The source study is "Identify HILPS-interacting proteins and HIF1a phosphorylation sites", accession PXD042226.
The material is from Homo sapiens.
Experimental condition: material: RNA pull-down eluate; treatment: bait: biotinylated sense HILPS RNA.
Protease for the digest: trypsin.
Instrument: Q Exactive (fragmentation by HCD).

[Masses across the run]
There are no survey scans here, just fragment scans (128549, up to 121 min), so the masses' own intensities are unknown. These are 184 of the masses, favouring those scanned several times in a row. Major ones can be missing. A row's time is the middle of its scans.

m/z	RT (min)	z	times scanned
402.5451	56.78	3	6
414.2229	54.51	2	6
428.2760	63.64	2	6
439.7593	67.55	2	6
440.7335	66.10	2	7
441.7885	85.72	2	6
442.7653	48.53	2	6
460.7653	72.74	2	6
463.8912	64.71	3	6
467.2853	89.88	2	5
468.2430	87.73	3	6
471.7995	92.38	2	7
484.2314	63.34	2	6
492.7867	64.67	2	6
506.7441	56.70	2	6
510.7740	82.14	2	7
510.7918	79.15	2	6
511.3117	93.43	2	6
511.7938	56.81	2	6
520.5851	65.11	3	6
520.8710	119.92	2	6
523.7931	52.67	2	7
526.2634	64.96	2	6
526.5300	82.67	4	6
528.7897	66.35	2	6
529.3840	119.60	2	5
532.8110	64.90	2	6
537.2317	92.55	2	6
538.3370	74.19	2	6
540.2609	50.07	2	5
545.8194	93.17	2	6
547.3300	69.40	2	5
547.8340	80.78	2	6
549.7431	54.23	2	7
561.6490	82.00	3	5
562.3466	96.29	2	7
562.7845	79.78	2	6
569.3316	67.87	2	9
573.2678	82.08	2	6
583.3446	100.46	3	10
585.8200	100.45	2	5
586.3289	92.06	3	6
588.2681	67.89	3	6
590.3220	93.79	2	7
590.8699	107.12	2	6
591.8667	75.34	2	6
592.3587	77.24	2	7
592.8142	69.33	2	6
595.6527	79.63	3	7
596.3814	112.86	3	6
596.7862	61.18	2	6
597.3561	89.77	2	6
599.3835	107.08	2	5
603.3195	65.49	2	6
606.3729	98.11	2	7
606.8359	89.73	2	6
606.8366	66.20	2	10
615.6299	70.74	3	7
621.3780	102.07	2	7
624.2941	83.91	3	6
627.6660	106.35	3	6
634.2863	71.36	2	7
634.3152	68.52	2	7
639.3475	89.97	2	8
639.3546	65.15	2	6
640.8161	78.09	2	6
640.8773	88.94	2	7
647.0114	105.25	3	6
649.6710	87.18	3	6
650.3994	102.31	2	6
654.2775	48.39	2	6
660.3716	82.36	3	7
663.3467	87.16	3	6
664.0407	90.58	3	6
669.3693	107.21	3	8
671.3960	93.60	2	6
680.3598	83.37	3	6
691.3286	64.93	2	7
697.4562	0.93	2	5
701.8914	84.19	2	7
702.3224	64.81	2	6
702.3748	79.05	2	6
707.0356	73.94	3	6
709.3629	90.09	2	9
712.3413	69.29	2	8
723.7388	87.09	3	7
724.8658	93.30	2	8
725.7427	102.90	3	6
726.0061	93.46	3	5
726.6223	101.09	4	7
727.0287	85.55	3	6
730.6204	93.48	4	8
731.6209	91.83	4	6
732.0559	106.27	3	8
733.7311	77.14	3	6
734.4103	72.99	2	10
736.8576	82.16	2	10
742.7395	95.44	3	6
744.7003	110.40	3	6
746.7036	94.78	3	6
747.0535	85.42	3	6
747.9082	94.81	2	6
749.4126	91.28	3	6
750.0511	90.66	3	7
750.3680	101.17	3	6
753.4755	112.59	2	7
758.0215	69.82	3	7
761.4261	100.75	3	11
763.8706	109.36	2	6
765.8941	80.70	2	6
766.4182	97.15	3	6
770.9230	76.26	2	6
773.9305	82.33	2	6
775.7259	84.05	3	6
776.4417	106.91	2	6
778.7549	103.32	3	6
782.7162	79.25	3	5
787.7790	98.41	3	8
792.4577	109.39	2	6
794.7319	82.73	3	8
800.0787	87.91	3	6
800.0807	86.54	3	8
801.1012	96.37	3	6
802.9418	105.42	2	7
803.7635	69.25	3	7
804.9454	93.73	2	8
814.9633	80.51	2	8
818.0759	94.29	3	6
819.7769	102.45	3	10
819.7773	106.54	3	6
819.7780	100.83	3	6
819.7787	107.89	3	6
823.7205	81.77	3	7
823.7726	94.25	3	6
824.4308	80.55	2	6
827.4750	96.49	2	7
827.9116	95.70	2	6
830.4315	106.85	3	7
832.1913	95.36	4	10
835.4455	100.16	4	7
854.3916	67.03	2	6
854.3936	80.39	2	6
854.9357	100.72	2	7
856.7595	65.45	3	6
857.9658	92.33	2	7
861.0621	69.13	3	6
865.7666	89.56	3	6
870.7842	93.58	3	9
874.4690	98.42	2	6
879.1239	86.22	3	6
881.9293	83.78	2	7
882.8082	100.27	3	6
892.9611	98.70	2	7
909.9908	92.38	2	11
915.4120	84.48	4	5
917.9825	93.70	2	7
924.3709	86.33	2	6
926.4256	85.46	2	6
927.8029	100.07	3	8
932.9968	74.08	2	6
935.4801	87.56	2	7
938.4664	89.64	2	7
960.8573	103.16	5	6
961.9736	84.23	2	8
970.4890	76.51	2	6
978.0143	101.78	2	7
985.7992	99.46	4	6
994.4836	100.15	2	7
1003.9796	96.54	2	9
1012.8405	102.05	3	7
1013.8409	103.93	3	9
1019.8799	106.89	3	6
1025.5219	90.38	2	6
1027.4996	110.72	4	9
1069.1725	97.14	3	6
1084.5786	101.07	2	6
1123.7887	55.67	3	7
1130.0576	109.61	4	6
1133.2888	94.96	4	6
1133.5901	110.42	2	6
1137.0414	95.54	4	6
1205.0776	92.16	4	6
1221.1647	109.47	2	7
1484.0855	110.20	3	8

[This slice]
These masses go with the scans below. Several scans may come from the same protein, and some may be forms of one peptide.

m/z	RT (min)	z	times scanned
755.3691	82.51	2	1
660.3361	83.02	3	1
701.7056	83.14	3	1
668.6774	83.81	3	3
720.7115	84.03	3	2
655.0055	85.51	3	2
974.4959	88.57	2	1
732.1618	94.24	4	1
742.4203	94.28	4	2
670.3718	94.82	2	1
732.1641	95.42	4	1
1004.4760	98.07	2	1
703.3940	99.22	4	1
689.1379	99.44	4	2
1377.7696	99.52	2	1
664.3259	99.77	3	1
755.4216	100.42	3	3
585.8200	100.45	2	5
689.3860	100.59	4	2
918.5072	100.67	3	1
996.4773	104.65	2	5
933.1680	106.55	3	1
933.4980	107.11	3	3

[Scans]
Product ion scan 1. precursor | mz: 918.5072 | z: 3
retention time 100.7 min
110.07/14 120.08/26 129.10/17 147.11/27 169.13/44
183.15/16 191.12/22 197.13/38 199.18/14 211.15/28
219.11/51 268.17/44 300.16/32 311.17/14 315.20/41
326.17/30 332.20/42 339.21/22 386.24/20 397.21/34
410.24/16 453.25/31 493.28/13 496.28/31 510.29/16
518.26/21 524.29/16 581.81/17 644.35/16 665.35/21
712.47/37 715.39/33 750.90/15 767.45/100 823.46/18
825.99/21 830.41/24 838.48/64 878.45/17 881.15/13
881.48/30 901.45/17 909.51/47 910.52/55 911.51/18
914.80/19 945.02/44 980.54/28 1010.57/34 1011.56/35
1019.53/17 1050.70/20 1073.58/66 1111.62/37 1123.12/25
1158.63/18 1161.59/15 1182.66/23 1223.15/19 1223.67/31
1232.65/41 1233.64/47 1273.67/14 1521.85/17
Explained peaks:
mz,ion
147.11,y1 +K
712.47,y6
1050.70,y9 +PKL
945.02,y17^2
980.54,y18^2 +A
1073.58,y19^2 +W
1123.12,y20^2 +V
1158.63,y21^2 +A
211.15,b2 +IP
129.10,y1-H2O
183.15,a2
110.07,Imm-H
Likeliest peptide: IPVQAVWAGWGHASENPKLPELLLK
Estimated probability: 0.90
Not ruled out: none found
Protein: Acetyl-CoA carboxylase 1 (ACACA, Q13085)
Further peaks fit a co-eluting peptide: AFLADPSAFVAAAPVAAATTAAPAAAAAPAK (3+, m/z 918.16): b2 219.11, y3 315.20, b3 332.20, y4 386.24, b5 518.26, y9 767.45, y10 838.48, y12 1010.57, b10 1019.53, y13 1111.62, y14 1182.66, b13 1232.65

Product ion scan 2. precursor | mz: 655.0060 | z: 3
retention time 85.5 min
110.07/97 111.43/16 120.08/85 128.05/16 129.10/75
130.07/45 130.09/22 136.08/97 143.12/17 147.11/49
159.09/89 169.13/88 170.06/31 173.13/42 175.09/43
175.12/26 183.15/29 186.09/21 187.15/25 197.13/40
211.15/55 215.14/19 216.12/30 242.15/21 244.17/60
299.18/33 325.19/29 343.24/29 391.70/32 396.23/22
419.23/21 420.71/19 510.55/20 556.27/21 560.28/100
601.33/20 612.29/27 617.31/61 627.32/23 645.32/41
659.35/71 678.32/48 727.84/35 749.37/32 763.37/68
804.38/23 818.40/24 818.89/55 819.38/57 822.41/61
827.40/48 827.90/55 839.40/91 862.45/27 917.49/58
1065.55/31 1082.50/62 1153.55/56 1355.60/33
Relative to scan 1, this peptide measures about 790.50 Da lighter. Shared peaks include scan 1's b2 and y1. Shifted by that mass, divided by the ion's charge: scan 1's y19^2 to 678.32 (y12^2 here), y21^2 to 763.37 (y14^2 here).
Explained peaks:
mz,ion
147.11,y1 +K
244.17,y2 +P
645.32,y6
391.70,y7^2 +H
839.40,y8 +G
1082.50,y10 +GW
1153.55,y11 +A
1355.60,y12 +W(+15.99)
678.32,y12^2
727.84,y13^2 +V
763.37,y14^2 +A
827.40,y15^2 +Q
617.31,y17^3 +PV
211.15,b2 +IP
129.10,y1-H2O
130.09,y1-NH3
556.27,y5-H2O
627.32,y6-H2O
818.40,y15-H2O^2
818.89,y15-NH3^2
183.15,a2
169.13,int(PV-CO)
197.13,int(PV)
299.18,int(VQA)
325.19,int(PVQ)
396.23,int(PVQA)
110.07,Imm-H
159.09,Imm-W
827.90,y15^2 M+1
Likeliest peptide: IPVQAVW(+15.99)AGWGHASENPK
Estimated probability: 0.90
Not ruled out: none found
Protein: Acetyl-CoA carboxylase 1 (ACACA, Q13085) (or a close relative)

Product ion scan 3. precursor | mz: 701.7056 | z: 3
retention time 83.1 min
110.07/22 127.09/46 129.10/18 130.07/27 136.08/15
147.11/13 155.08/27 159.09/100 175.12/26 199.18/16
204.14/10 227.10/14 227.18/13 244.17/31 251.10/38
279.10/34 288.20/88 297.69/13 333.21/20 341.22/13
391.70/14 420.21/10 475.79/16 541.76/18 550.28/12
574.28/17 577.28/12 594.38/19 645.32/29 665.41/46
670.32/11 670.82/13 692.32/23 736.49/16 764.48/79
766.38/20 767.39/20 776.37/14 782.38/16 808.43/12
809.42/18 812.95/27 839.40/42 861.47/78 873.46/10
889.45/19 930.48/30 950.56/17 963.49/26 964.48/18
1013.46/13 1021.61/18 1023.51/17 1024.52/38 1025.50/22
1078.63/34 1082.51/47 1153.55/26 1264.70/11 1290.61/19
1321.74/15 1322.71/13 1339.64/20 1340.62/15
Against scan 2, the neutral mass is about 140.10 Da heavier. Shared peaks include scan 2's y1, y2, y6, y7^2, y8, y10 and y11.
Explained peaks:
mz,ion
147.11,y1 +K
244.17,y2 +P
574.28,y5 +SEN
645.32,y6 +A
782.38,y7 +H
391.70,y7^2
839.40,y8 +G
420.21,y8^2
1025.50,y9 +W
1082.51,y10 +G
541.76,y10^2
1153.55,y11 +A
577.28,y11^2
1339.64,y12 +W
670.32,y12^2
594.38,b5
297.69,b5^2
665.41,b6 +A
333.21,b6^2
764.48,b7 +V
950.56,b8 +W
475.79,b8^2
1021.61,b9 +A
1078.63,b10 +G
1264.70,b11 +W
1321.74,b12 +G
873.46,b16^2
930.48,b17^2 +N
129.10,y1-H2O
127.09,b2-NH3^2
175.12,b3-H2O^2
736.49,a7
110.07,Imm-H
159.09,Imm-W
670.82,y12^2 M+1
Likeliest peptide: RIPVQAVWAGWGHASENPK
Estimated probability: 0.99
Not ruled out: none found
Protein: Acetyl-CoA carboxylase 1 (ACACA, Q13085) (or a close relative)

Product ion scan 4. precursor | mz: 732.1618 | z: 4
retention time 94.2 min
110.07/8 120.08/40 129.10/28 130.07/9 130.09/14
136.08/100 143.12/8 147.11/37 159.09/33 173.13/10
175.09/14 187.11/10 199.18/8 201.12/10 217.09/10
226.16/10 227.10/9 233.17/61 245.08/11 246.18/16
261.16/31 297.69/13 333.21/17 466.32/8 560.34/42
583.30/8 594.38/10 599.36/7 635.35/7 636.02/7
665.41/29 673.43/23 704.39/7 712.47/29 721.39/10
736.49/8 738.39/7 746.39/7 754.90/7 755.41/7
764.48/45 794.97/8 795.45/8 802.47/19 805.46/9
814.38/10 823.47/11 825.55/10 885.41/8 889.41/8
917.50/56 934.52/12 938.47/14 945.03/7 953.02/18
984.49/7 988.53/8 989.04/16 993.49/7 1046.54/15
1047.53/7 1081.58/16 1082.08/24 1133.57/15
Explained peaks:
mz,ion
147.11,y1 +K
712.47,y6
825.55,y7 +L
794.97,y14^2
823.47,y15^2 +G
953.02,y17^2 +GW(+15.99)
988.53,y18^2 +A
1081.58,y19^2 +W
721.39,y19^3
466.32,b4
594.38,b5 +Q
297.69,b5^2
665.41,b6 +A
333.21,b6^2
764.48,b7 +V
938.47,b17^2
129.10,y1-H2O
130.09,y1-NH3
736.49,a7
110.07,Imm-H
159.09,Imm-W
1082.08,y19^2 M+1
Likeliest peptide: RIPVQAVWAGW(+15.99)GHASENPKLPELLLK
Estimated probability: 0.30
Not ruled out: RIPVQAVW(+15.99)AGWGHASENPKLPELLLK, probability 0.05; something else, probability 0.65
Protein: Acetyl-CoA carboxylase 1 (ACACA, Q13085), if the peptide is right

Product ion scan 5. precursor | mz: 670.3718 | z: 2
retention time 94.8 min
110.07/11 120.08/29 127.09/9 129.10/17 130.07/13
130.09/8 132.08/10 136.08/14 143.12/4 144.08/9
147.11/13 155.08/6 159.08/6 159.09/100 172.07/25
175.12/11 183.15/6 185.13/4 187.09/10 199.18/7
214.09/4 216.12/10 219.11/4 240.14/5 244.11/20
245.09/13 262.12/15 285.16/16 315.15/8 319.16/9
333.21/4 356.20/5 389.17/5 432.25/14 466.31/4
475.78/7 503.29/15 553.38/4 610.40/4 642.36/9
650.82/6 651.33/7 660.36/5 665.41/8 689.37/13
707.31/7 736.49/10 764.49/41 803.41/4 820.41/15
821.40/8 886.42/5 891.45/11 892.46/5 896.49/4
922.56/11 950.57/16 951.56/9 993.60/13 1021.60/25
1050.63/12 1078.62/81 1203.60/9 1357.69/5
Against scan 3, the neutral mass is about 763.37 Da lighter. Recurring here: scan 3's b6, b6^2, b7, b8, b8^2, b9 and b10.
Explained peaks:
mz,ion
262.12,y2 +WG
466.31,b4
665.41,b6 +QA
333.21,b6^2
764.49,b7 +V
950.57,b8 +W
475.78,b8^2
1021.60,b9 +A
1078.62,b10 +G
244.11,y2-H2O
736.49,a7
922.56,a8
993.60,a9
1050.63,a10
315.15,int(WAG)
159.09,Imm-W
Likeliest peptide: RIPVQAVWAGWG
Estimated probability: 0.99
Not ruled out: none found
Protein: Acetyl-CoA carboxylase 1 (ACACA, Q13085) (or a close relative)

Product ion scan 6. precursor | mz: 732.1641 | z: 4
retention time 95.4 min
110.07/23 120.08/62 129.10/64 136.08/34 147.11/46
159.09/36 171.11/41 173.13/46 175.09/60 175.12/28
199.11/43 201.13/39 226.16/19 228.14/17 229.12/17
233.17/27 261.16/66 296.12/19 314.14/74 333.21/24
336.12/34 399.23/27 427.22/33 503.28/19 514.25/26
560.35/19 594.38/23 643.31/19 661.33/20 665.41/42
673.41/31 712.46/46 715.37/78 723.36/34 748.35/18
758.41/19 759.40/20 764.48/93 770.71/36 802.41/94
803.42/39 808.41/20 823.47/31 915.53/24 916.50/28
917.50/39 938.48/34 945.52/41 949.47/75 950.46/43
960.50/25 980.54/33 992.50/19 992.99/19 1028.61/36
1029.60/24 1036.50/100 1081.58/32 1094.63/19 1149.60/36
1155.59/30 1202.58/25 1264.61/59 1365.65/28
Explained peaks:
mz,ion
147.11,y1 +K
712.46,y6
823.47,y15^2
916.50,y16^2 +W
980.54,y18^2 +AG
1081.58,y19^2 +W(+15.99)
594.38,b5
665.41,b6 +A
333.21,b6^2
764.48,b7 +V
1094.63,b10 +W(+15.99)AG
938.48,b17^2
129.10,y1-H2O
175.12,b3-H2O^2
808.41,b15-NH3^2
110.07,Imm-H
159.09,Imm-W
Likeliest peptide: RIPVQAVW(+15.99)AGWGHASENPKLPELLLK
Estimated probability: 0.40
Not ruled out: something else, probability 0.60
Protein: Acetyl-CoA carboxylase 1 (ACACA, Q13085), if the peptide is right

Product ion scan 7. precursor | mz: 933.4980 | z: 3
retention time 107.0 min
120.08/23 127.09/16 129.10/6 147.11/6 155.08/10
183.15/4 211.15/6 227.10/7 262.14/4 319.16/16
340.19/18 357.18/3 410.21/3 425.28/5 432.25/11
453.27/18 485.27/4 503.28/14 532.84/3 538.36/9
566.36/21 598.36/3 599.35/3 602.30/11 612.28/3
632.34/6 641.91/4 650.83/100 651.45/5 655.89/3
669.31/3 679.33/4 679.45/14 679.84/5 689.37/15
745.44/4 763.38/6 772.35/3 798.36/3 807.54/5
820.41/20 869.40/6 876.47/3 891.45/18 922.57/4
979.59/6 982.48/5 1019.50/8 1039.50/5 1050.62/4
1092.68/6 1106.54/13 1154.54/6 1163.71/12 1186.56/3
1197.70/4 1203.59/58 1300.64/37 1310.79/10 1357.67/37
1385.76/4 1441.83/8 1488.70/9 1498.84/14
Explained peaks:
mz,ion
147.11,y1 +K
262.14,y2 +D
319.16,y3 +G
432.25,y4 +L
503.28,y5 +A
689.37,y6 +W
820.41,y7 +M
891.45,y8 +A
1019.50,y9 +Q
1106.54,y10 +S
1203.59,y11 +P
602.30,y11^2
1300.64,y12 +P
650.83,y12^2
1357.67,y13 +G
1488.70,y14 +M
211.15,b2 +LP
340.19,b3 +E
453.27,b4 +L
566.36,b5 +L
807.54,b7 +LK
922.57,b8 +N(+0.98)
979.59,b9 +G
1092.68,b10 +I
1163.71,b11 +A
1310.79,b12 +F
655.89,b12^2
1441.83,b13 +M
1498.84,b14 +G
129.10,y1-H2O
485.27,y5-H2O
1186.56,y11-NH3
183.15,a2
425.28,a4
538.36,a5
127.09,int(GP-CO)
155.08,int(GP)
227.10,int(PE)
357.18,int(N(+0.98)GIA)
410.21,int(PPSQ)
612.28,int(PPSQAM)
120.08,Imm-F
Likeliest peptide: LPELLLKN(+0.98)GIAFMGPPSQAMWALGDK
Estimated probability: 0.98
Not ruled out: none found
Protein: Acetyl-CoA carboxylase 1 (ACACA, Q13085)

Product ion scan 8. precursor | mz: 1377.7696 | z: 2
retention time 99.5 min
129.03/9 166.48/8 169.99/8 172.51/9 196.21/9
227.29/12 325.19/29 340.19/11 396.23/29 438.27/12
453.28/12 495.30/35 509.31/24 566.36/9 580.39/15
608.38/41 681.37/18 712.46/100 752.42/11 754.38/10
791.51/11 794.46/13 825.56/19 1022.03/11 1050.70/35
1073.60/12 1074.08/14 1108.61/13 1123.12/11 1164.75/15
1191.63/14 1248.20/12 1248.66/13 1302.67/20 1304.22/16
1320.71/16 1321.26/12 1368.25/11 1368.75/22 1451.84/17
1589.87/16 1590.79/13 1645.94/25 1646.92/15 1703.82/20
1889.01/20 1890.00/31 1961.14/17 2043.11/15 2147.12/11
Explained peaks:
mz,ion
712.46,y6
825.56,y7 +L
1050.70,y9 +PK
1164.75,y10 +N
1451.84,y13 +ASE
1645.94,y15 +GH
1889.01,y17 +GW
1073.60,y19^2 +WA
1123.12,y20^2 +V
1320.71,y24^2
438.27,b4
509.31,b5 +A
608.38,b6 +V
794.46,b7 +W
1108.61,b10 +AGW
1302.67,b12 +GH
1703.82,b16
1304.22,b24^2
1368.25,precursor-H2O^2
1368.75,precursor-NH3^2
325.19,int(PVQ)
340.19,int(LPE)
396.23,int(PVQA)
495.30,int(PVQAV)
566.36,int(PELLL)
681.37,int(PVQAVW)
Likeliest peptide: IPVQAVWAGWGHASENPKLPELLLK with an M+1 precursor
Estimated probability: 0.99
Not ruled out: none found
Protein: Acetyl-CoA carboxylase 1 (ACACA, Q13085)

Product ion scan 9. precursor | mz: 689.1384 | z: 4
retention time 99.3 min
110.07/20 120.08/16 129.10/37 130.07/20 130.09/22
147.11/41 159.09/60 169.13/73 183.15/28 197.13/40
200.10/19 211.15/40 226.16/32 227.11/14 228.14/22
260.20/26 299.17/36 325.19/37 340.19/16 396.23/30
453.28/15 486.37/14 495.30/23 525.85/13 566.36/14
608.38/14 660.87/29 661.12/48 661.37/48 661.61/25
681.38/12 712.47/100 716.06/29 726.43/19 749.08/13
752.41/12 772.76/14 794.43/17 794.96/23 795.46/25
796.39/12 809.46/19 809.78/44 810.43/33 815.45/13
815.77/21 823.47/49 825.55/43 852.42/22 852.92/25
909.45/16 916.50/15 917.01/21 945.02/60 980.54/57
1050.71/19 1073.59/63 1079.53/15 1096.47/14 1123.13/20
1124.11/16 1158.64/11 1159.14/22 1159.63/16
The same neutral mass as scan 1, at another charge. Recurring here: that scan's y1, y6, y9, y17^2, y18^2, y19^2, y20^2 and y21^2.
Explained peaks:
mz,ion
147.11,y1 +K
260.20,y2 +L
486.37,y4 +LL
712.47,y6 +PE
825.55,y7 +L
1050.71,y9 +PK
525.85,y9^2
726.43,y13^2
794.96,y14^2 +H
823.47,y15^2 +G
916.50,y16^2 +W
945.02,y17^2 +G
980.54,y18^2 +A
1073.59,y19^2 +W
716.06,y19^3
1123.13,y20^2 +V
749.08,y20^3
1158.64,y21^2 +A
772.76,y21^3
815.45,y22^3 +Q
660.87,y24^4 +PV
211.15,b2 +IP
608.38,b6
852.42,b16^2
794.43,b22^3
129.10,y1-H2O
130.09,y1-NH3
183.15,a2
169.13,int(PV-CO)
197.13,int(PV)
200.10,int(QA)
226.16,int(PK)
227.11,int(PE)
228.14,int(VQ)
299.17,int(VQA)
325.19,int(PVQ)
340.19,int(LPE)
396.23,int(PVQA)
453.28,int(LPEL)
495.30,int(PVQAV)
566.36,int(PELLL)
681.38,int(PVQAVW)
110.07,Imm-H
159.09,Imm-W
661.12,y24^4 M+1
661.37,y24^4 M+2
795.46,y14^2 M+1
852.92,b16^2 M+1
1159.14,y21^2 M+1
Likeliest peptide: IPVQAVWAGWGHASENPKLPELLLK
Estimated probability: 0.99
Not ruled out: none found
Protein: Acetyl-CoA carboxylase 1 (ACACA, Q13085)

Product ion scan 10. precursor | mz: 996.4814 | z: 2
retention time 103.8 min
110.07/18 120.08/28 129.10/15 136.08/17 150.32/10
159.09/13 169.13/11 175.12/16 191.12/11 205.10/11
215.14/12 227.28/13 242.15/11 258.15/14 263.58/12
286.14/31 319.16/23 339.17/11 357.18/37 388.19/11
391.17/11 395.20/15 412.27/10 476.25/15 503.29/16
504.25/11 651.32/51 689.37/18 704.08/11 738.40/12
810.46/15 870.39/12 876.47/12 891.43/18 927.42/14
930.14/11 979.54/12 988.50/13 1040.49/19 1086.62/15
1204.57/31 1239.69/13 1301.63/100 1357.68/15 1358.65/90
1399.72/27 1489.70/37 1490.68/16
Compared with scan 7, the neutral mass is about 806.52 Da lighter. The peaks in common include that scan's y3, y5 and y6.
Explained peaks:
mz,ion
319.16,y3 +GDK
503.29,y5 +AL
689.37,y6 +W
1204.57,y11
1301.63,y12 +P
651.32,y12^2
1358.65,y13 +G
1489.70,y14 +M
129.10,y1-H2O
339.17,b4-NH3
286.14,int(LGD)
357.18,int(ALGD)
120.08,Imm-F
159.09,Imm-W
Likeliest peptide: NGIAFMGPPSQ(+0.98)AMWALGDK
Estimated probability: 0.85
Not ruled out: something else, probability 0.15
Protein: Acetyl-CoA carboxylase 1 (ACACA, Q13085)

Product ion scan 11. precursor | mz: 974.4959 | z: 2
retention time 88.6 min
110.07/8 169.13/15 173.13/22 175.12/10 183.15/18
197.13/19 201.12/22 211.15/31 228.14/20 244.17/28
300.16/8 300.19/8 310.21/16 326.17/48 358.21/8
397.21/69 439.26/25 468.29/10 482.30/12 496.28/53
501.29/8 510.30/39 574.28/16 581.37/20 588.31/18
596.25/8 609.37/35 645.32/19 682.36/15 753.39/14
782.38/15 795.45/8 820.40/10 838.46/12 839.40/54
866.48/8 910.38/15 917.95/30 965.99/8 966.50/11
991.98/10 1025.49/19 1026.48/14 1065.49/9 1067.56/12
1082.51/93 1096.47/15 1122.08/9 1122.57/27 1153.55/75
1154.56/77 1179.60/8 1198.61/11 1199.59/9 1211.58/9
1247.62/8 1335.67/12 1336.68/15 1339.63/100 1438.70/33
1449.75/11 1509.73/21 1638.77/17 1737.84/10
Against scan 2, the neutral mass is about 15.02 Da lighter. Recurring here: scan 2's b2, y2, y6, y8, y10 and y11.
Explained peaks:
mz,ion
244.17,y2 +PK
358.21,y3 +N
574.28,y5 +SE
645.32,y6 +A
782.38,y7 +H
839.40,y8 +G
1025.49,y9 +W
1082.51,y10 +G
1153.55,y11 +A
1339.63,y12 +W
1438.70,y13 +V
1509.73,y14 +A
1638.77,y15 +Q(+0.98)
1737.84,y16 +V
917.95,y17^2 +P
211.15,b2 +IP
310.21,b3 +V
439.26,b4 +Q(+0.98)
510.30,b5 +A
609.37,b6 +V
795.45,b7 +W
866.48,b8 +A
1065.49,y10-NH3
183.15,a2
482.30,a5
581.37,a6
965.99,precursor-NH3^2
169.13,int(PV-CO)
197.13,int(PV)
300.16,int(VQ(+0.98)A)
326.17,int(PVQ(+0.98))
397.21,int(PVQ(+0.98)A)
496.28,int(PVQ(+0.98)AV)
682.36,int(PVQ(+0.98)AVW)
110.07,Imm-H
Likeliest peptide: IPVQ(+0.98)AVWAGWGHASENPK
Estimated probability: 0.99
Not ruled out: none found
Protein: Acetyl-CoA carboxylase 1 (ACACA, Q13085) (or a close relative)

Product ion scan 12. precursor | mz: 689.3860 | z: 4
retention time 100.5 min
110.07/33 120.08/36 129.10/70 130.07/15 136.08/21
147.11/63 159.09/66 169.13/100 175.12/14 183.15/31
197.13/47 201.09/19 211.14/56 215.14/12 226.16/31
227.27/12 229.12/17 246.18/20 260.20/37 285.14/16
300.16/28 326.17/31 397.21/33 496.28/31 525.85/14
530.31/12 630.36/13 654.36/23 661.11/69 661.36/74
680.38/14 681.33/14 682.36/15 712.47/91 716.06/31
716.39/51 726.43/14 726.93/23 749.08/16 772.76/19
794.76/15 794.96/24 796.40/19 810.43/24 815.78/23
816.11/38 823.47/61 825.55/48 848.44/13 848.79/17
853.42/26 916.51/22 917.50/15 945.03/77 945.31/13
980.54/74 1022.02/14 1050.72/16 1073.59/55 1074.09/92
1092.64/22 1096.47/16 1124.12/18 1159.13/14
Explained peaks:
mz,ion
147.11,y1 +K
260.20,y2 +L
712.47,y6
825.55,y7 +L
1050.72,y9 +PK
525.85,y9^2
726.43,y13^2
794.96,y14^2 +H
530.31,y14^3
823.47,y15^2 +G
916.51,y16^2 +W
945.03,y17^2 +G
630.36,y17^3
980.54,y18^2 +A
1073.59,y19^2 +W
716.06,y19^3
749.08,y20^3 +V
772.76,y21^3 +A
211.14,b2 +IP
129.10,y1-H2O
183.15,a2
169.13,int(PV-CO)
197.13,int(PV)
226.16,int(PK)
110.07,Imm-H
159.09,Imm-W
716.39,y19^3 M+1
726.93,y13^2 M+1
1074.09,y19^2 M+1
Likeliest peptide: IPVQAVWAGWGHASENPKLPELLLK with an M+1 precursor
Estimated probability: 0.80
Not ruled out: IPVQ(+0.98)AVWAGWGHASENPKLPELLLK, probability 0.10
Protein: Acetyl-CoA carboxylase 1 (ACACA, Q13085)

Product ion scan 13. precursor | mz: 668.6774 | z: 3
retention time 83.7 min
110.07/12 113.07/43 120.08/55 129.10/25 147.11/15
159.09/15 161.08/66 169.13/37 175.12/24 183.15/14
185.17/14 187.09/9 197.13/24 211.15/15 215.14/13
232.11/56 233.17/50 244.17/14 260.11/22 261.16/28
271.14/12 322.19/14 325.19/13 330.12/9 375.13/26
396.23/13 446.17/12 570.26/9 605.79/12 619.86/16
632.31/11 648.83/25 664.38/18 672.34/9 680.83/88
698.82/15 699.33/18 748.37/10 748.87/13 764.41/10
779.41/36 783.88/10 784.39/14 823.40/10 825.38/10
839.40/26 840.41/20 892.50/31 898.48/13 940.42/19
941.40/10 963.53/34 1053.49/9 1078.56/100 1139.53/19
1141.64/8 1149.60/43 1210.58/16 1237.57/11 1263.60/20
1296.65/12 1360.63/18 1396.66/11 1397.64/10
Explained peaks:
mz,ion
147.11,y1 +K
244.17,y2 +P
839.40,y7
1139.53,y10 +GWG
570.26,y10^2
1210.58,y11 +A
605.79,y11^2
1396.66,y12 +W
698.82,y12^2
748.37,y13^2 +V
783.88,y14^2 +A
211.15,b2 +IP
129.10,y1-H2O
183.15,a2
110.07,Imm-H
159.09,Imm-W
699.33,y12^2 M+1
748.87,y13^2 M+1
784.39,y14^2 M+1
Likeliest peptide: IPVQAVWAGWGH(+57.02)ASENPK
Estimated probability: 0.45
Not ruled out: IPVQAVWAGWGHASE(+57.02)NPK, probability 0.20; something else, probability 0.35
Protein: Acetyl-CoA carboxylase 1 (ACACA, Q13085) (or a close relative), if the peptide is right

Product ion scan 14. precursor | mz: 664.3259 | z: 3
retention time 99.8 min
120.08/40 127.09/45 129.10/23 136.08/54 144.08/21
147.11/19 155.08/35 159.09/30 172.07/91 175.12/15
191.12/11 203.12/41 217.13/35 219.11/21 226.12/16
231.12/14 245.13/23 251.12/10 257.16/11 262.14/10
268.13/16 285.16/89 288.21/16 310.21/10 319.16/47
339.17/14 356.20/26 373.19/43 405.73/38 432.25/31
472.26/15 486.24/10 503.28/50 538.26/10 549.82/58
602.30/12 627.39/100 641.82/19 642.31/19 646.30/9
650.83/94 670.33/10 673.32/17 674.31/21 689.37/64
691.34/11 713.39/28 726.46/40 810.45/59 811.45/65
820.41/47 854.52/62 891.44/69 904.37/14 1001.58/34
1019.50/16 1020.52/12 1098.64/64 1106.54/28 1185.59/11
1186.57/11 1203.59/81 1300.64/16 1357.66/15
Relative to scan 10, the neutral mass is about 0.99 Da lighter. Shared peaks include that scan's y3, y5 and y6. Moved by the same mass, divided by the ion's charge: that scan's y11 to 1203.59, y12 to 1300.64, y12^2 to 650.83, y13 to 1357.66.
Explained peaks:
mz,ion
147.11,y1 +K
262.14,y2 +D
319.16,y3 +G
432.25,y4 +L
503.28,y5 +A
689.37,y6 +W
820.41,y7 +M
891.44,y8 +A
1019.50,y9 +Q
1106.54,y10 +S
1203.59,y11 +P
602.30,y11^2
1300.64,y12 +P
650.83,y12^2
1357.66,y13 +G
172.07,b2 +NG
285.16,b3 +I
356.20,b4 +A
129.10,y1-H2O
1185.59,y11-H2O
1186.57,y11-NH3
641.82,y12-H2O^2
642.31,y12-NH3^2
670.33,y13-H2O^2
268.13,b3-NH3
339.17,b4-NH3
486.24,b5-NH3
673.32,b7-H2O
144.08,a2
257.16,a3
127.09,int(GP-CO)
155.08,int(GP)
191.12,int(AF-CO)
219.11,int(AF)
120.08,Imm-F
159.09,Imm-W
Likeliest peptide: NGIAFMGPPSQAMWALGDK
Estimated probability: 0.99
Not ruled out: none found
Protein: Acetyl-CoA carboxylase 1 (ACACA, Q13085)
Further peaks fit a co-eluting peptide: MVPFQVPEILR (2+, m/z 664.88): y1 175.12, b2 231.12, y2 288.21, y5 627.39, y6 726.46, y7 854.52, y8 1001.58, y9 1098.64

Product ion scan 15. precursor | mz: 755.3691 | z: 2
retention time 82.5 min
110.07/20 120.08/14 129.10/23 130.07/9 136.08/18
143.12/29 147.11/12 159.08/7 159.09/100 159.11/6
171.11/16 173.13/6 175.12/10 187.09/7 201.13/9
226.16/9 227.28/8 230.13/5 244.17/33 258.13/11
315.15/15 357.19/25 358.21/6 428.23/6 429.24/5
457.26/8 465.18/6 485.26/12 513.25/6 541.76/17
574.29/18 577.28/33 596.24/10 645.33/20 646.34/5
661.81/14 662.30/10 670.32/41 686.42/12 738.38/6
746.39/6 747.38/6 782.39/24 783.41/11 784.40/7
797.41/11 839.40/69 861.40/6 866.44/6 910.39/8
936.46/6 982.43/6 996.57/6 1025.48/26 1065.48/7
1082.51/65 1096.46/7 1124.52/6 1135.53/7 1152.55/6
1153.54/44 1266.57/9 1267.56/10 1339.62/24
Compared with scan 3, the neutral mass is about 593.37 Da lighter. Shared peaks include scan 3's y8, y9, y10, y10^2, y11, y11^2, y12 and y12^2. Moved by the same mass: that scan's b7 to 171.11 (b2 here), b8 to 357.19 (b3 here), b9 to 428.23 (b4 here), b10 to 485.26 (b5 here).
Explained peaks:
mz,ion
147.11,y1 +K
244.17,y2 +P
358.21,y3 +N
574.29,y5 +SE
645.33,y6 +A
782.39,y7 +H
839.40,y8 +G
1025.48,y9 +W
513.25,y9^2
1082.51,y10 +G
541.76,y10^2
1153.54,y11 +A
577.28,y11^2
1339.62,y12 +W
670.32,y12^2
171.11,b2 +AV
357.19,b3 +W
428.23,b4 +A
485.26,b5 +G
936.46,b9
1266.57,b12 +SEN
129.10,y1-H2O
226.16,y2-H2O
1065.48,y10-NH3
1135.53,y11-H2O
661.81,y12-NH3^2
143.12,a2
457.26,a5
159.08,int(AS)
230.13,int(WA-CO)
258.13,int(WA)
315.15,int(WAG)
110.07,Imm-H
159.09,Imm-W
Likeliest peptide: AVWAGWGHASENPK
Estimated probability: 0.99
Not ruled out: none found
Protein: Acetyl-CoA carboxylase 1 (ACACA, Q13085) (or a close relative)

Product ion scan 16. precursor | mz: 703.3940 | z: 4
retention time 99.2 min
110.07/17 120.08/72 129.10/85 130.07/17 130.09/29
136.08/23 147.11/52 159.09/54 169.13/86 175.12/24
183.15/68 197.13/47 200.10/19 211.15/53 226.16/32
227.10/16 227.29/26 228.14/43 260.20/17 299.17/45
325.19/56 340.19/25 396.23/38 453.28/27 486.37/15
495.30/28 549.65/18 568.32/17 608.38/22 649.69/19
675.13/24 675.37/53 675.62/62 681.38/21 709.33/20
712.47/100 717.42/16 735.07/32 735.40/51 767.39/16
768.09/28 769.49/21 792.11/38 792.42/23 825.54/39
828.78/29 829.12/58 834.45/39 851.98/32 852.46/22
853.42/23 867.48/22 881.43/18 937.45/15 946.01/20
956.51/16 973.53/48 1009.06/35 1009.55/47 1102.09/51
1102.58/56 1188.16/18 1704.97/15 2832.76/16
Explained peaks:
mz,ion
147.11,y1 +K
260.20,y2 +L
486.37,y4 +LL
712.47,y6 +PE
825.54,y7 +L
851.98,y15^2
568.32,y15^3
973.53,y17^2 +GW
1009.06,y18^2 +A
1102.09,y19^2 +W
735.07,y19^3
768.09,y20^3 +V
834.45,y22^3 +QA
867.48,y23^3 +V
675.13,y24^4 +P
211.15,b2 +IP
608.38,b6
129.10,y1-H2O
130.09,y1-NH3
717.42,y13-H2O^2
183.15,a2
299.17,int(VQA)
325.19,int(PVQ)
340.19,int(LPE)
396.23,int(PVQA)
495.30,int(PVQAV)
681.38,int(PVQAVW)
110.07,Imm-H
159.09,Imm-W
675.37,y24^4 M+1
675.62,y24^4 M+2
735.40,y19^3 M+1
1009.55,y18^2 M+1
Likeliest peptide: IPVQAVWAGWGH(+57.02)ASENPKLPELLLK
Estimated probability: 0.35
Not ruled out: IPVQAVWAGWGHASE(+57.02)NPKLPELLLK, probability 0.20; IPVQAVWAGWGHASENPK(+57.02)LPELLLK, probability 0.15; something else, probability 0.30
Protein: Acetyl-CoA carboxylase 1 (ACACA, Q13085), if the peptide is right

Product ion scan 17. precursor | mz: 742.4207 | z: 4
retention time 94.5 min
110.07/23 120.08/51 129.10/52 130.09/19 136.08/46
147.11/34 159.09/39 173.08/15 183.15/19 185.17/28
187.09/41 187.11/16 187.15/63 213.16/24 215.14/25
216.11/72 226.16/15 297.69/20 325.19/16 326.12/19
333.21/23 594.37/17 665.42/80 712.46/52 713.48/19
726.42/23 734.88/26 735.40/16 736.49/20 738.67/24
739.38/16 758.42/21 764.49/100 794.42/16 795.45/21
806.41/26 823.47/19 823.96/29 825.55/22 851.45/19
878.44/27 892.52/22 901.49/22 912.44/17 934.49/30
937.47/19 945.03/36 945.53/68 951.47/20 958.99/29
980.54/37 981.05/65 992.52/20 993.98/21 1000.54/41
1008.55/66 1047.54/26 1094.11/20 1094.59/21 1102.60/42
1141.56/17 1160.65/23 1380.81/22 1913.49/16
Explained peaks: none made
Likeliest peptide: unassigned

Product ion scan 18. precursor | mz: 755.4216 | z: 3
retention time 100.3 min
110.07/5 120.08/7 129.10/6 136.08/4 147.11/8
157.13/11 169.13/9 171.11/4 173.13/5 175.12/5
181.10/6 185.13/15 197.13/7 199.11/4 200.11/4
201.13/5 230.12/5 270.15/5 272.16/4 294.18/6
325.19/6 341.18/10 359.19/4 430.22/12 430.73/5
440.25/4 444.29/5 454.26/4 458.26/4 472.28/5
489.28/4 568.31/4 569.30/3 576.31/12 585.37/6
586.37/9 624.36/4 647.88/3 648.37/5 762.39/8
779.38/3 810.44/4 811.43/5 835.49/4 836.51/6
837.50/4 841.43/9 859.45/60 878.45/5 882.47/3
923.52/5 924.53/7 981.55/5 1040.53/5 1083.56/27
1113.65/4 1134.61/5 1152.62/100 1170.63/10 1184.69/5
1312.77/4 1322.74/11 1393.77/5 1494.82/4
Explained peaks:
mz,ion
175.12,y1 +R
489.28,y5
576.31,y6 +S
762.39,y7 +W
859.45,y8 +P
430.22,y8^2
1152.62,y11 +PT(-18.01)L
1322.74,y13 +GI
1393.77,y14 +A
1494.82,y15 +T
185.13,b2 +IA
272.16,b3 +S
359.19,b4 +S
472.28,b5 +I
841.43,y8-H2O
1134.61,y11-H2O
568.31,y11-NH3^2
341.18,b4-H2O
454.26,b5-H2O
624.36,b7-H2O
924.53,b10-H2O
981.55,b11-H2O
157.13,a2
444.29,a5
169.13,int(T(-18.01)L-CO)
171.11,int(VA)
173.13,int(SI-CO)
181.10,int(PT(-18.01))
197.13,int(T(-18.01)L)
200.11,int(AQ)
201.13,int(SI)
230.12,int(QT)
294.18,int(IPT(-18.01))
Likeliest peptide: IASSIVAQTAGIPT(-18.01)LPWSGSGLR
Estimated probability: 0.85
Not ruled out: something else, probability 0.15
Protein: Acetyl-CoA carboxylase 1 (ACACA, Q13085)

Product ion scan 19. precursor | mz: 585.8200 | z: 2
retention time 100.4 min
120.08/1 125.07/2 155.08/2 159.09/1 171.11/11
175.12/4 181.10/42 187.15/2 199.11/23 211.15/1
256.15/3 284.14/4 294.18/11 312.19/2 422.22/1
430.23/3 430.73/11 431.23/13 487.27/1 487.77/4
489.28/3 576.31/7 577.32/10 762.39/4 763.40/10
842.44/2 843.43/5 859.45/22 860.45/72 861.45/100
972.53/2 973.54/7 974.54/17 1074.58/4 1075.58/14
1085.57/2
Compared with scan 18, the neutral mass is about 1093.62 Da lighter. Shared peaks include scan 18's y1, y5, y6, y7, y8 and y8^2.
Explained peaks:
mz,ion
175.12,y1 +R
489.28,y5
576.31,y6 +S
762.39,y7 +W
859.45,y8 +P
430.23,y8^2
972.53,y9 +L
199.11,b2 +PT
312.19,b3 +L
181.10,b2-H2O
294.18,b3-H2O
577.32,b5-H2O
171.11,a2
159.09,Imm-W
Likeliest peptide: PTLPWSGSGLR
Estimated probability: 0.99
Not ruled out: none found
Protein: Acetyl-CoA carboxylase 1 (ACACA, Q13085)

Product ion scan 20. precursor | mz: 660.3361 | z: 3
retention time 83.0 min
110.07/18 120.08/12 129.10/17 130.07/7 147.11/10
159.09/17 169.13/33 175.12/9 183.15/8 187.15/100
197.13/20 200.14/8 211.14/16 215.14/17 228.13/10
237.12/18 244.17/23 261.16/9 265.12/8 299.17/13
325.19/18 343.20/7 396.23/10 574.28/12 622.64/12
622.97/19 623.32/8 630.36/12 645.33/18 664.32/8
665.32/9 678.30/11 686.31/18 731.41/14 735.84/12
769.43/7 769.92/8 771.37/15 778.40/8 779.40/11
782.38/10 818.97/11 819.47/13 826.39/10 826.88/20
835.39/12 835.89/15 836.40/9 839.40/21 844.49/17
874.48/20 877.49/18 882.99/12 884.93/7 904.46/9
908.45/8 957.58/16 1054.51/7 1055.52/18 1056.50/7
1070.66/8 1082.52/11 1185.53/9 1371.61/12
Compared with scan 2, the neutral mass is about 15.99 Da heavier. Shared peaks include scan 2's b2, y1, y2, y6 and y8. Shifted by that mass, divided by the ion's charge: that scan's y12 to 1371.61, y12^2 to 686.31, y13^2 to 735.84, y14^2 to 771.37, y15^2 to 835.39.
Explained peaks:
mz,ion
147.11,y1 +K
244.17,y2 +P
574.28,y5 +SEN
645.33,y6 +A
782.38,y7 +H
839.40,y8 +G
1185.53,y11 +AGW(+31.99)
1371.61,y12 +W
686.31,y12^2
735.84,y13^2 +V
771.37,y14^2 +A
835.39,y15^2 +Q
884.93,y16^2 +V
622.64,y17^3 +P
211.14,b2 +IP
129.10,y1-H2O
826.39,y15-H2O^2
826.88,y15-NH3^2
183.15,a2
299.17,int(VQA)
325.19,int(PVQ)
110.07,Imm-H
159.09,Imm-W
622.97,y17^3 M+1
835.89,y15^2 M+1
Likeliest peptide: IPVQAVWAGW(+31.99)GHASENPK
Estimated probability: 0.60
Not ruled out: IPVQAVW(+31.99)AGWGHASENPK, probability 0.20; something else, probability 0.20
Protein: Acetyl-CoA carboxylase 1 (ACACA, Q13085) (or a close relative), if the peptide is right

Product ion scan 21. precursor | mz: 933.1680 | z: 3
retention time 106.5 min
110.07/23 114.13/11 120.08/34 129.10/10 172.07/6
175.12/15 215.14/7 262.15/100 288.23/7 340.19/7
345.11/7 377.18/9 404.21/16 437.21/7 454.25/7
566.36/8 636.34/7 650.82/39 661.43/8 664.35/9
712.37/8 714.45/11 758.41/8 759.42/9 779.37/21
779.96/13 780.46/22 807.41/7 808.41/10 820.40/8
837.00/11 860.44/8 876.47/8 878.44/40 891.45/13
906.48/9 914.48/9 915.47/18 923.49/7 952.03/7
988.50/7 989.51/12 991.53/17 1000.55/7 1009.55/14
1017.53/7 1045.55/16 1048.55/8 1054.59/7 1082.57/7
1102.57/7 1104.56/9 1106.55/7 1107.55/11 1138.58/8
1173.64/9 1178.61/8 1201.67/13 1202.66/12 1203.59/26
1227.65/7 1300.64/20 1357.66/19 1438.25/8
Relative to scan 7, this peptide measures about 0.99 Da lighter. Shared peaks include scan 7's b5, y7, y8, y10, y11, y12, y12^2 and y13.
Explained peaks:
mz,ion
820.40,y7
891.45,y8 +A
1106.55,y10 +SQ
1203.59,y11 +P
1300.64,y12 +P
650.82,y12^2
1357.66,y13 +G
340.19,b3 +LPE
566.36,b5 +LL
129.10,y1-H2O
661.43,b6-H2O
120.08,Imm-F
Likeliest peptide: LPELLLKNGIAFMGPPSQAMWALGDK
Estimated probability: 0.90
Not ruled out: none found
Protein: Acetyl-CoA carboxylase 1 (ACACA, Q13085)

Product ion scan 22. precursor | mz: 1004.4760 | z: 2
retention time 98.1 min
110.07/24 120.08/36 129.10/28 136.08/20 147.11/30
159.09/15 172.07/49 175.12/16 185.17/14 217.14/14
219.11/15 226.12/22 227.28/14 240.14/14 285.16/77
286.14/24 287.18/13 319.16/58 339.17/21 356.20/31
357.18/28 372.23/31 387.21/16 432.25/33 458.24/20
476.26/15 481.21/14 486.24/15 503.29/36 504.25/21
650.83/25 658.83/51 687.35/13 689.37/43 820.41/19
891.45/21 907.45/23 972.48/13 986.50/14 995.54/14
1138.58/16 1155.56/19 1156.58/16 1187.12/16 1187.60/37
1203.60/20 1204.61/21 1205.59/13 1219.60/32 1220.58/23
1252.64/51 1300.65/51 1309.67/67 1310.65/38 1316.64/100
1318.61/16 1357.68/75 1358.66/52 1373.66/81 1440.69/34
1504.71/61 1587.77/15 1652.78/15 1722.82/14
Explained peaks:
mz,ion
147.11,y1 +K
319.16,y3 +GD
432.25,y4 +L
503.29,y5 +A
689.37,y6 +W
820.41,y7 +M
891.45,y8 +A
1203.60,y11 +PSQ
1300.65,y12 +P
650.83,y12^2
1357.68,y13 +G
1504.71,y14 +M(+15.99)
1722.82,y16 +AF
286.14,b3 +N(+0.98)GI
357.18,b4 +A
504.25,b5 +F
129.10,y1-H2O
1587.77,y15-CH4SO
339.17,b4-H2O
486.24,b5-H2O
476.26,a5
972.48,precursor-CH4SO^2
120.08,Imm-F
159.09,Imm-W
1204.61,y11 M+1
Likeliest peptide: N(+0.98)GIAFM(+15.99)GPPSQAMWALGDK
Estimated probability: 0.40
Not ruled out: N(+0.98)GIAFMGP(+15.99)PSQAMWALGDK, probability 0.15; N(+0.98)GIAFMGPP(+15.99)SQAMWALGDK, probability 0.10; N(+0.98)GIAFMGPPSQAM(+15.99)WALGDK, probability 0.05; something else, probability 0.30
Protein: Acetyl-CoA carboxylase 1 (ACACA, Q13085), if the peptide is right

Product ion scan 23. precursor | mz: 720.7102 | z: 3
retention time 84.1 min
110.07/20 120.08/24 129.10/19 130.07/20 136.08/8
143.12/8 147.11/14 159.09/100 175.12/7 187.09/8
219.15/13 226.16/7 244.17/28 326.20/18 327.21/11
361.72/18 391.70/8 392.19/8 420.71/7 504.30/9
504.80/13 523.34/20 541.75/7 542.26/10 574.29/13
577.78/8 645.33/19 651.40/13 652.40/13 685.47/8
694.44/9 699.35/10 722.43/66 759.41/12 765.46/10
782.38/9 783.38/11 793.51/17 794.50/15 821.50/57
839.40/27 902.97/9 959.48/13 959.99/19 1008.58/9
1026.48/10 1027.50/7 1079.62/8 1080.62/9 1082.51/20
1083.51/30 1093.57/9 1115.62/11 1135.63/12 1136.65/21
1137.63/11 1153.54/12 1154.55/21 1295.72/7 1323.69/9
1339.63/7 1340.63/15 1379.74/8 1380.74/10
Against scan 3, this peptide measures about 57.01 Da heavier. Shared peaks include scan 3's y6, y7, y7^2, y8, y10, y10^2, y11 and y12. Moved by the same mass, divided by the ion's charge: that scan's b5 to 651.40, b5^2 to 326.20, b6 to 722.43, b6^2 to 361.72, b7 to 821.50.
Explained peaks:
mz,ion
147.11,y1 +K
244.17,y2 +P
574.29,y5 +SEN
645.33,y6 +A
782.38,y7 +H
391.70,y7^2
839.40,y8 +G
1082.51,y10 +GW
541.75,y10^2
1153.54,y11 +A
1339.63,y12 +W
327.21,b2 +(+57.02)-RI
523.34,b4 +PV
651.40,b5 +Q
326.20,b5^2
722.43,b6 +A
361.72,b6^2
821.50,b7 +V
504.30,b8^2 +W
1135.63,b10 +AG
129.10,y1-H2O
226.16,y2-H2O
694.44,a6
110.07,Imm-H
159.09,Imm-W
Likeliest peptide: (+57.02)-RIPVQAVWAGWGHASENPK
Estimated probability: 0.70
Not ruled out: something else, probability 0.30
Protein: Acetyl-CoA carboxylase 1 (ACACA, Q13085) (or a close relative), if the peptide is right

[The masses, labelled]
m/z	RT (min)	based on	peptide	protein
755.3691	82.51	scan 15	AVWAGWGHASENPK	ACACA (or a close relative)
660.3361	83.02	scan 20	IPVQAVWAGW(+31.99)GHASENPK (uncertain)	ACACA (or a close relative), if the peptide is right
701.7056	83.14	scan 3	RIPVQAVWAGWGHASENPK	ACACA (or a close relative)
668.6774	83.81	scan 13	IPVQAVWAGWGH(+57.02)ASENPK (only a guess)	ACACA (or a close relative), if the peptide is right
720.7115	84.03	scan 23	(+57.02)-RIPVQAVWAGWGHASENPK (uncertain)	ACACA (or a close relative), if the peptide is right
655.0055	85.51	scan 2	IPVQAVW(+15.99)AGWGHASENPK	ACACA (or a close relative)
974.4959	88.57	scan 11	IPVQ(+0.98)AVWAGWGHASENPK	ACACA (or a close relative)
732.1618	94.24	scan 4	RIPVQAVWAGW(+15.99)GHASENPKLPELLLK (only a guess)	ACACA, if the peptide is right
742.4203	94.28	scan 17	unlabelled	-
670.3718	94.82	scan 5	RIPVQAVWAGWG	ACACA (or a close relative)
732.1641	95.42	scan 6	RIPVQAVW(+15.99)AGWGHASENPKLPELLLK (only a guess)	ACACA, if the peptide is right
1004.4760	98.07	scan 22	N(+0.98)GIAFM(+15.99)GPPSQAMWALGDK (only a guess)	ACACA, if the peptide is right
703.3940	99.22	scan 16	IPVQAVWAGWGH(+57.02)ASENPKLPELLLK (only a guess)	ACACA, if the peptide is right
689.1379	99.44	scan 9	IPVQAVWAGWGHASENPKLPELLLK	ACACA
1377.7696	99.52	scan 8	IPVQAVWAGWGHASENPKLPELLLK with an M+1 precursor	ACACA
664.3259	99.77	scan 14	NGIAFMGPPSQAMWALGDK	ACACA
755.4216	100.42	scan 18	IASSIVAQTAGIPT(-18.01)LPWSGSGLR	ACACA
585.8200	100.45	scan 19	PTLPWSGSGLR	ACACA
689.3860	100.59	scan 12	IPVQAVWAGWGHASENPKLPELLLK with an M+1 precursor (uncertain)	ACACA
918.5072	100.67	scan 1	IPVQAVWAGWGHASENPKLPELLLK	ACACA
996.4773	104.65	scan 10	NGIAFMGPPSQ(+0.98)AMWALGDK	ACACA
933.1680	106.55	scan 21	LPELLLKNGIAFMGPPSQAMWALGDK	ACACA
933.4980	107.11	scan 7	LPELLLKN(+0.98)GIAFMGPPSQAMWALGDK	ACACA

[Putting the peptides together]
- Scans 1, 2, 3, 5, 7, 8, 9, 10, 11, 12, 14, 15, 18, 19 and 21: 9 peptides of Acetyl-CoA carboxylase 1 (ACACA, Q13085). These scans cover residues 199-266 of its 2346 residues. 4 of the peptides could also come from a close relative. Scans 4, 6, 13, 16, 20, 22 and 23 may belong here too.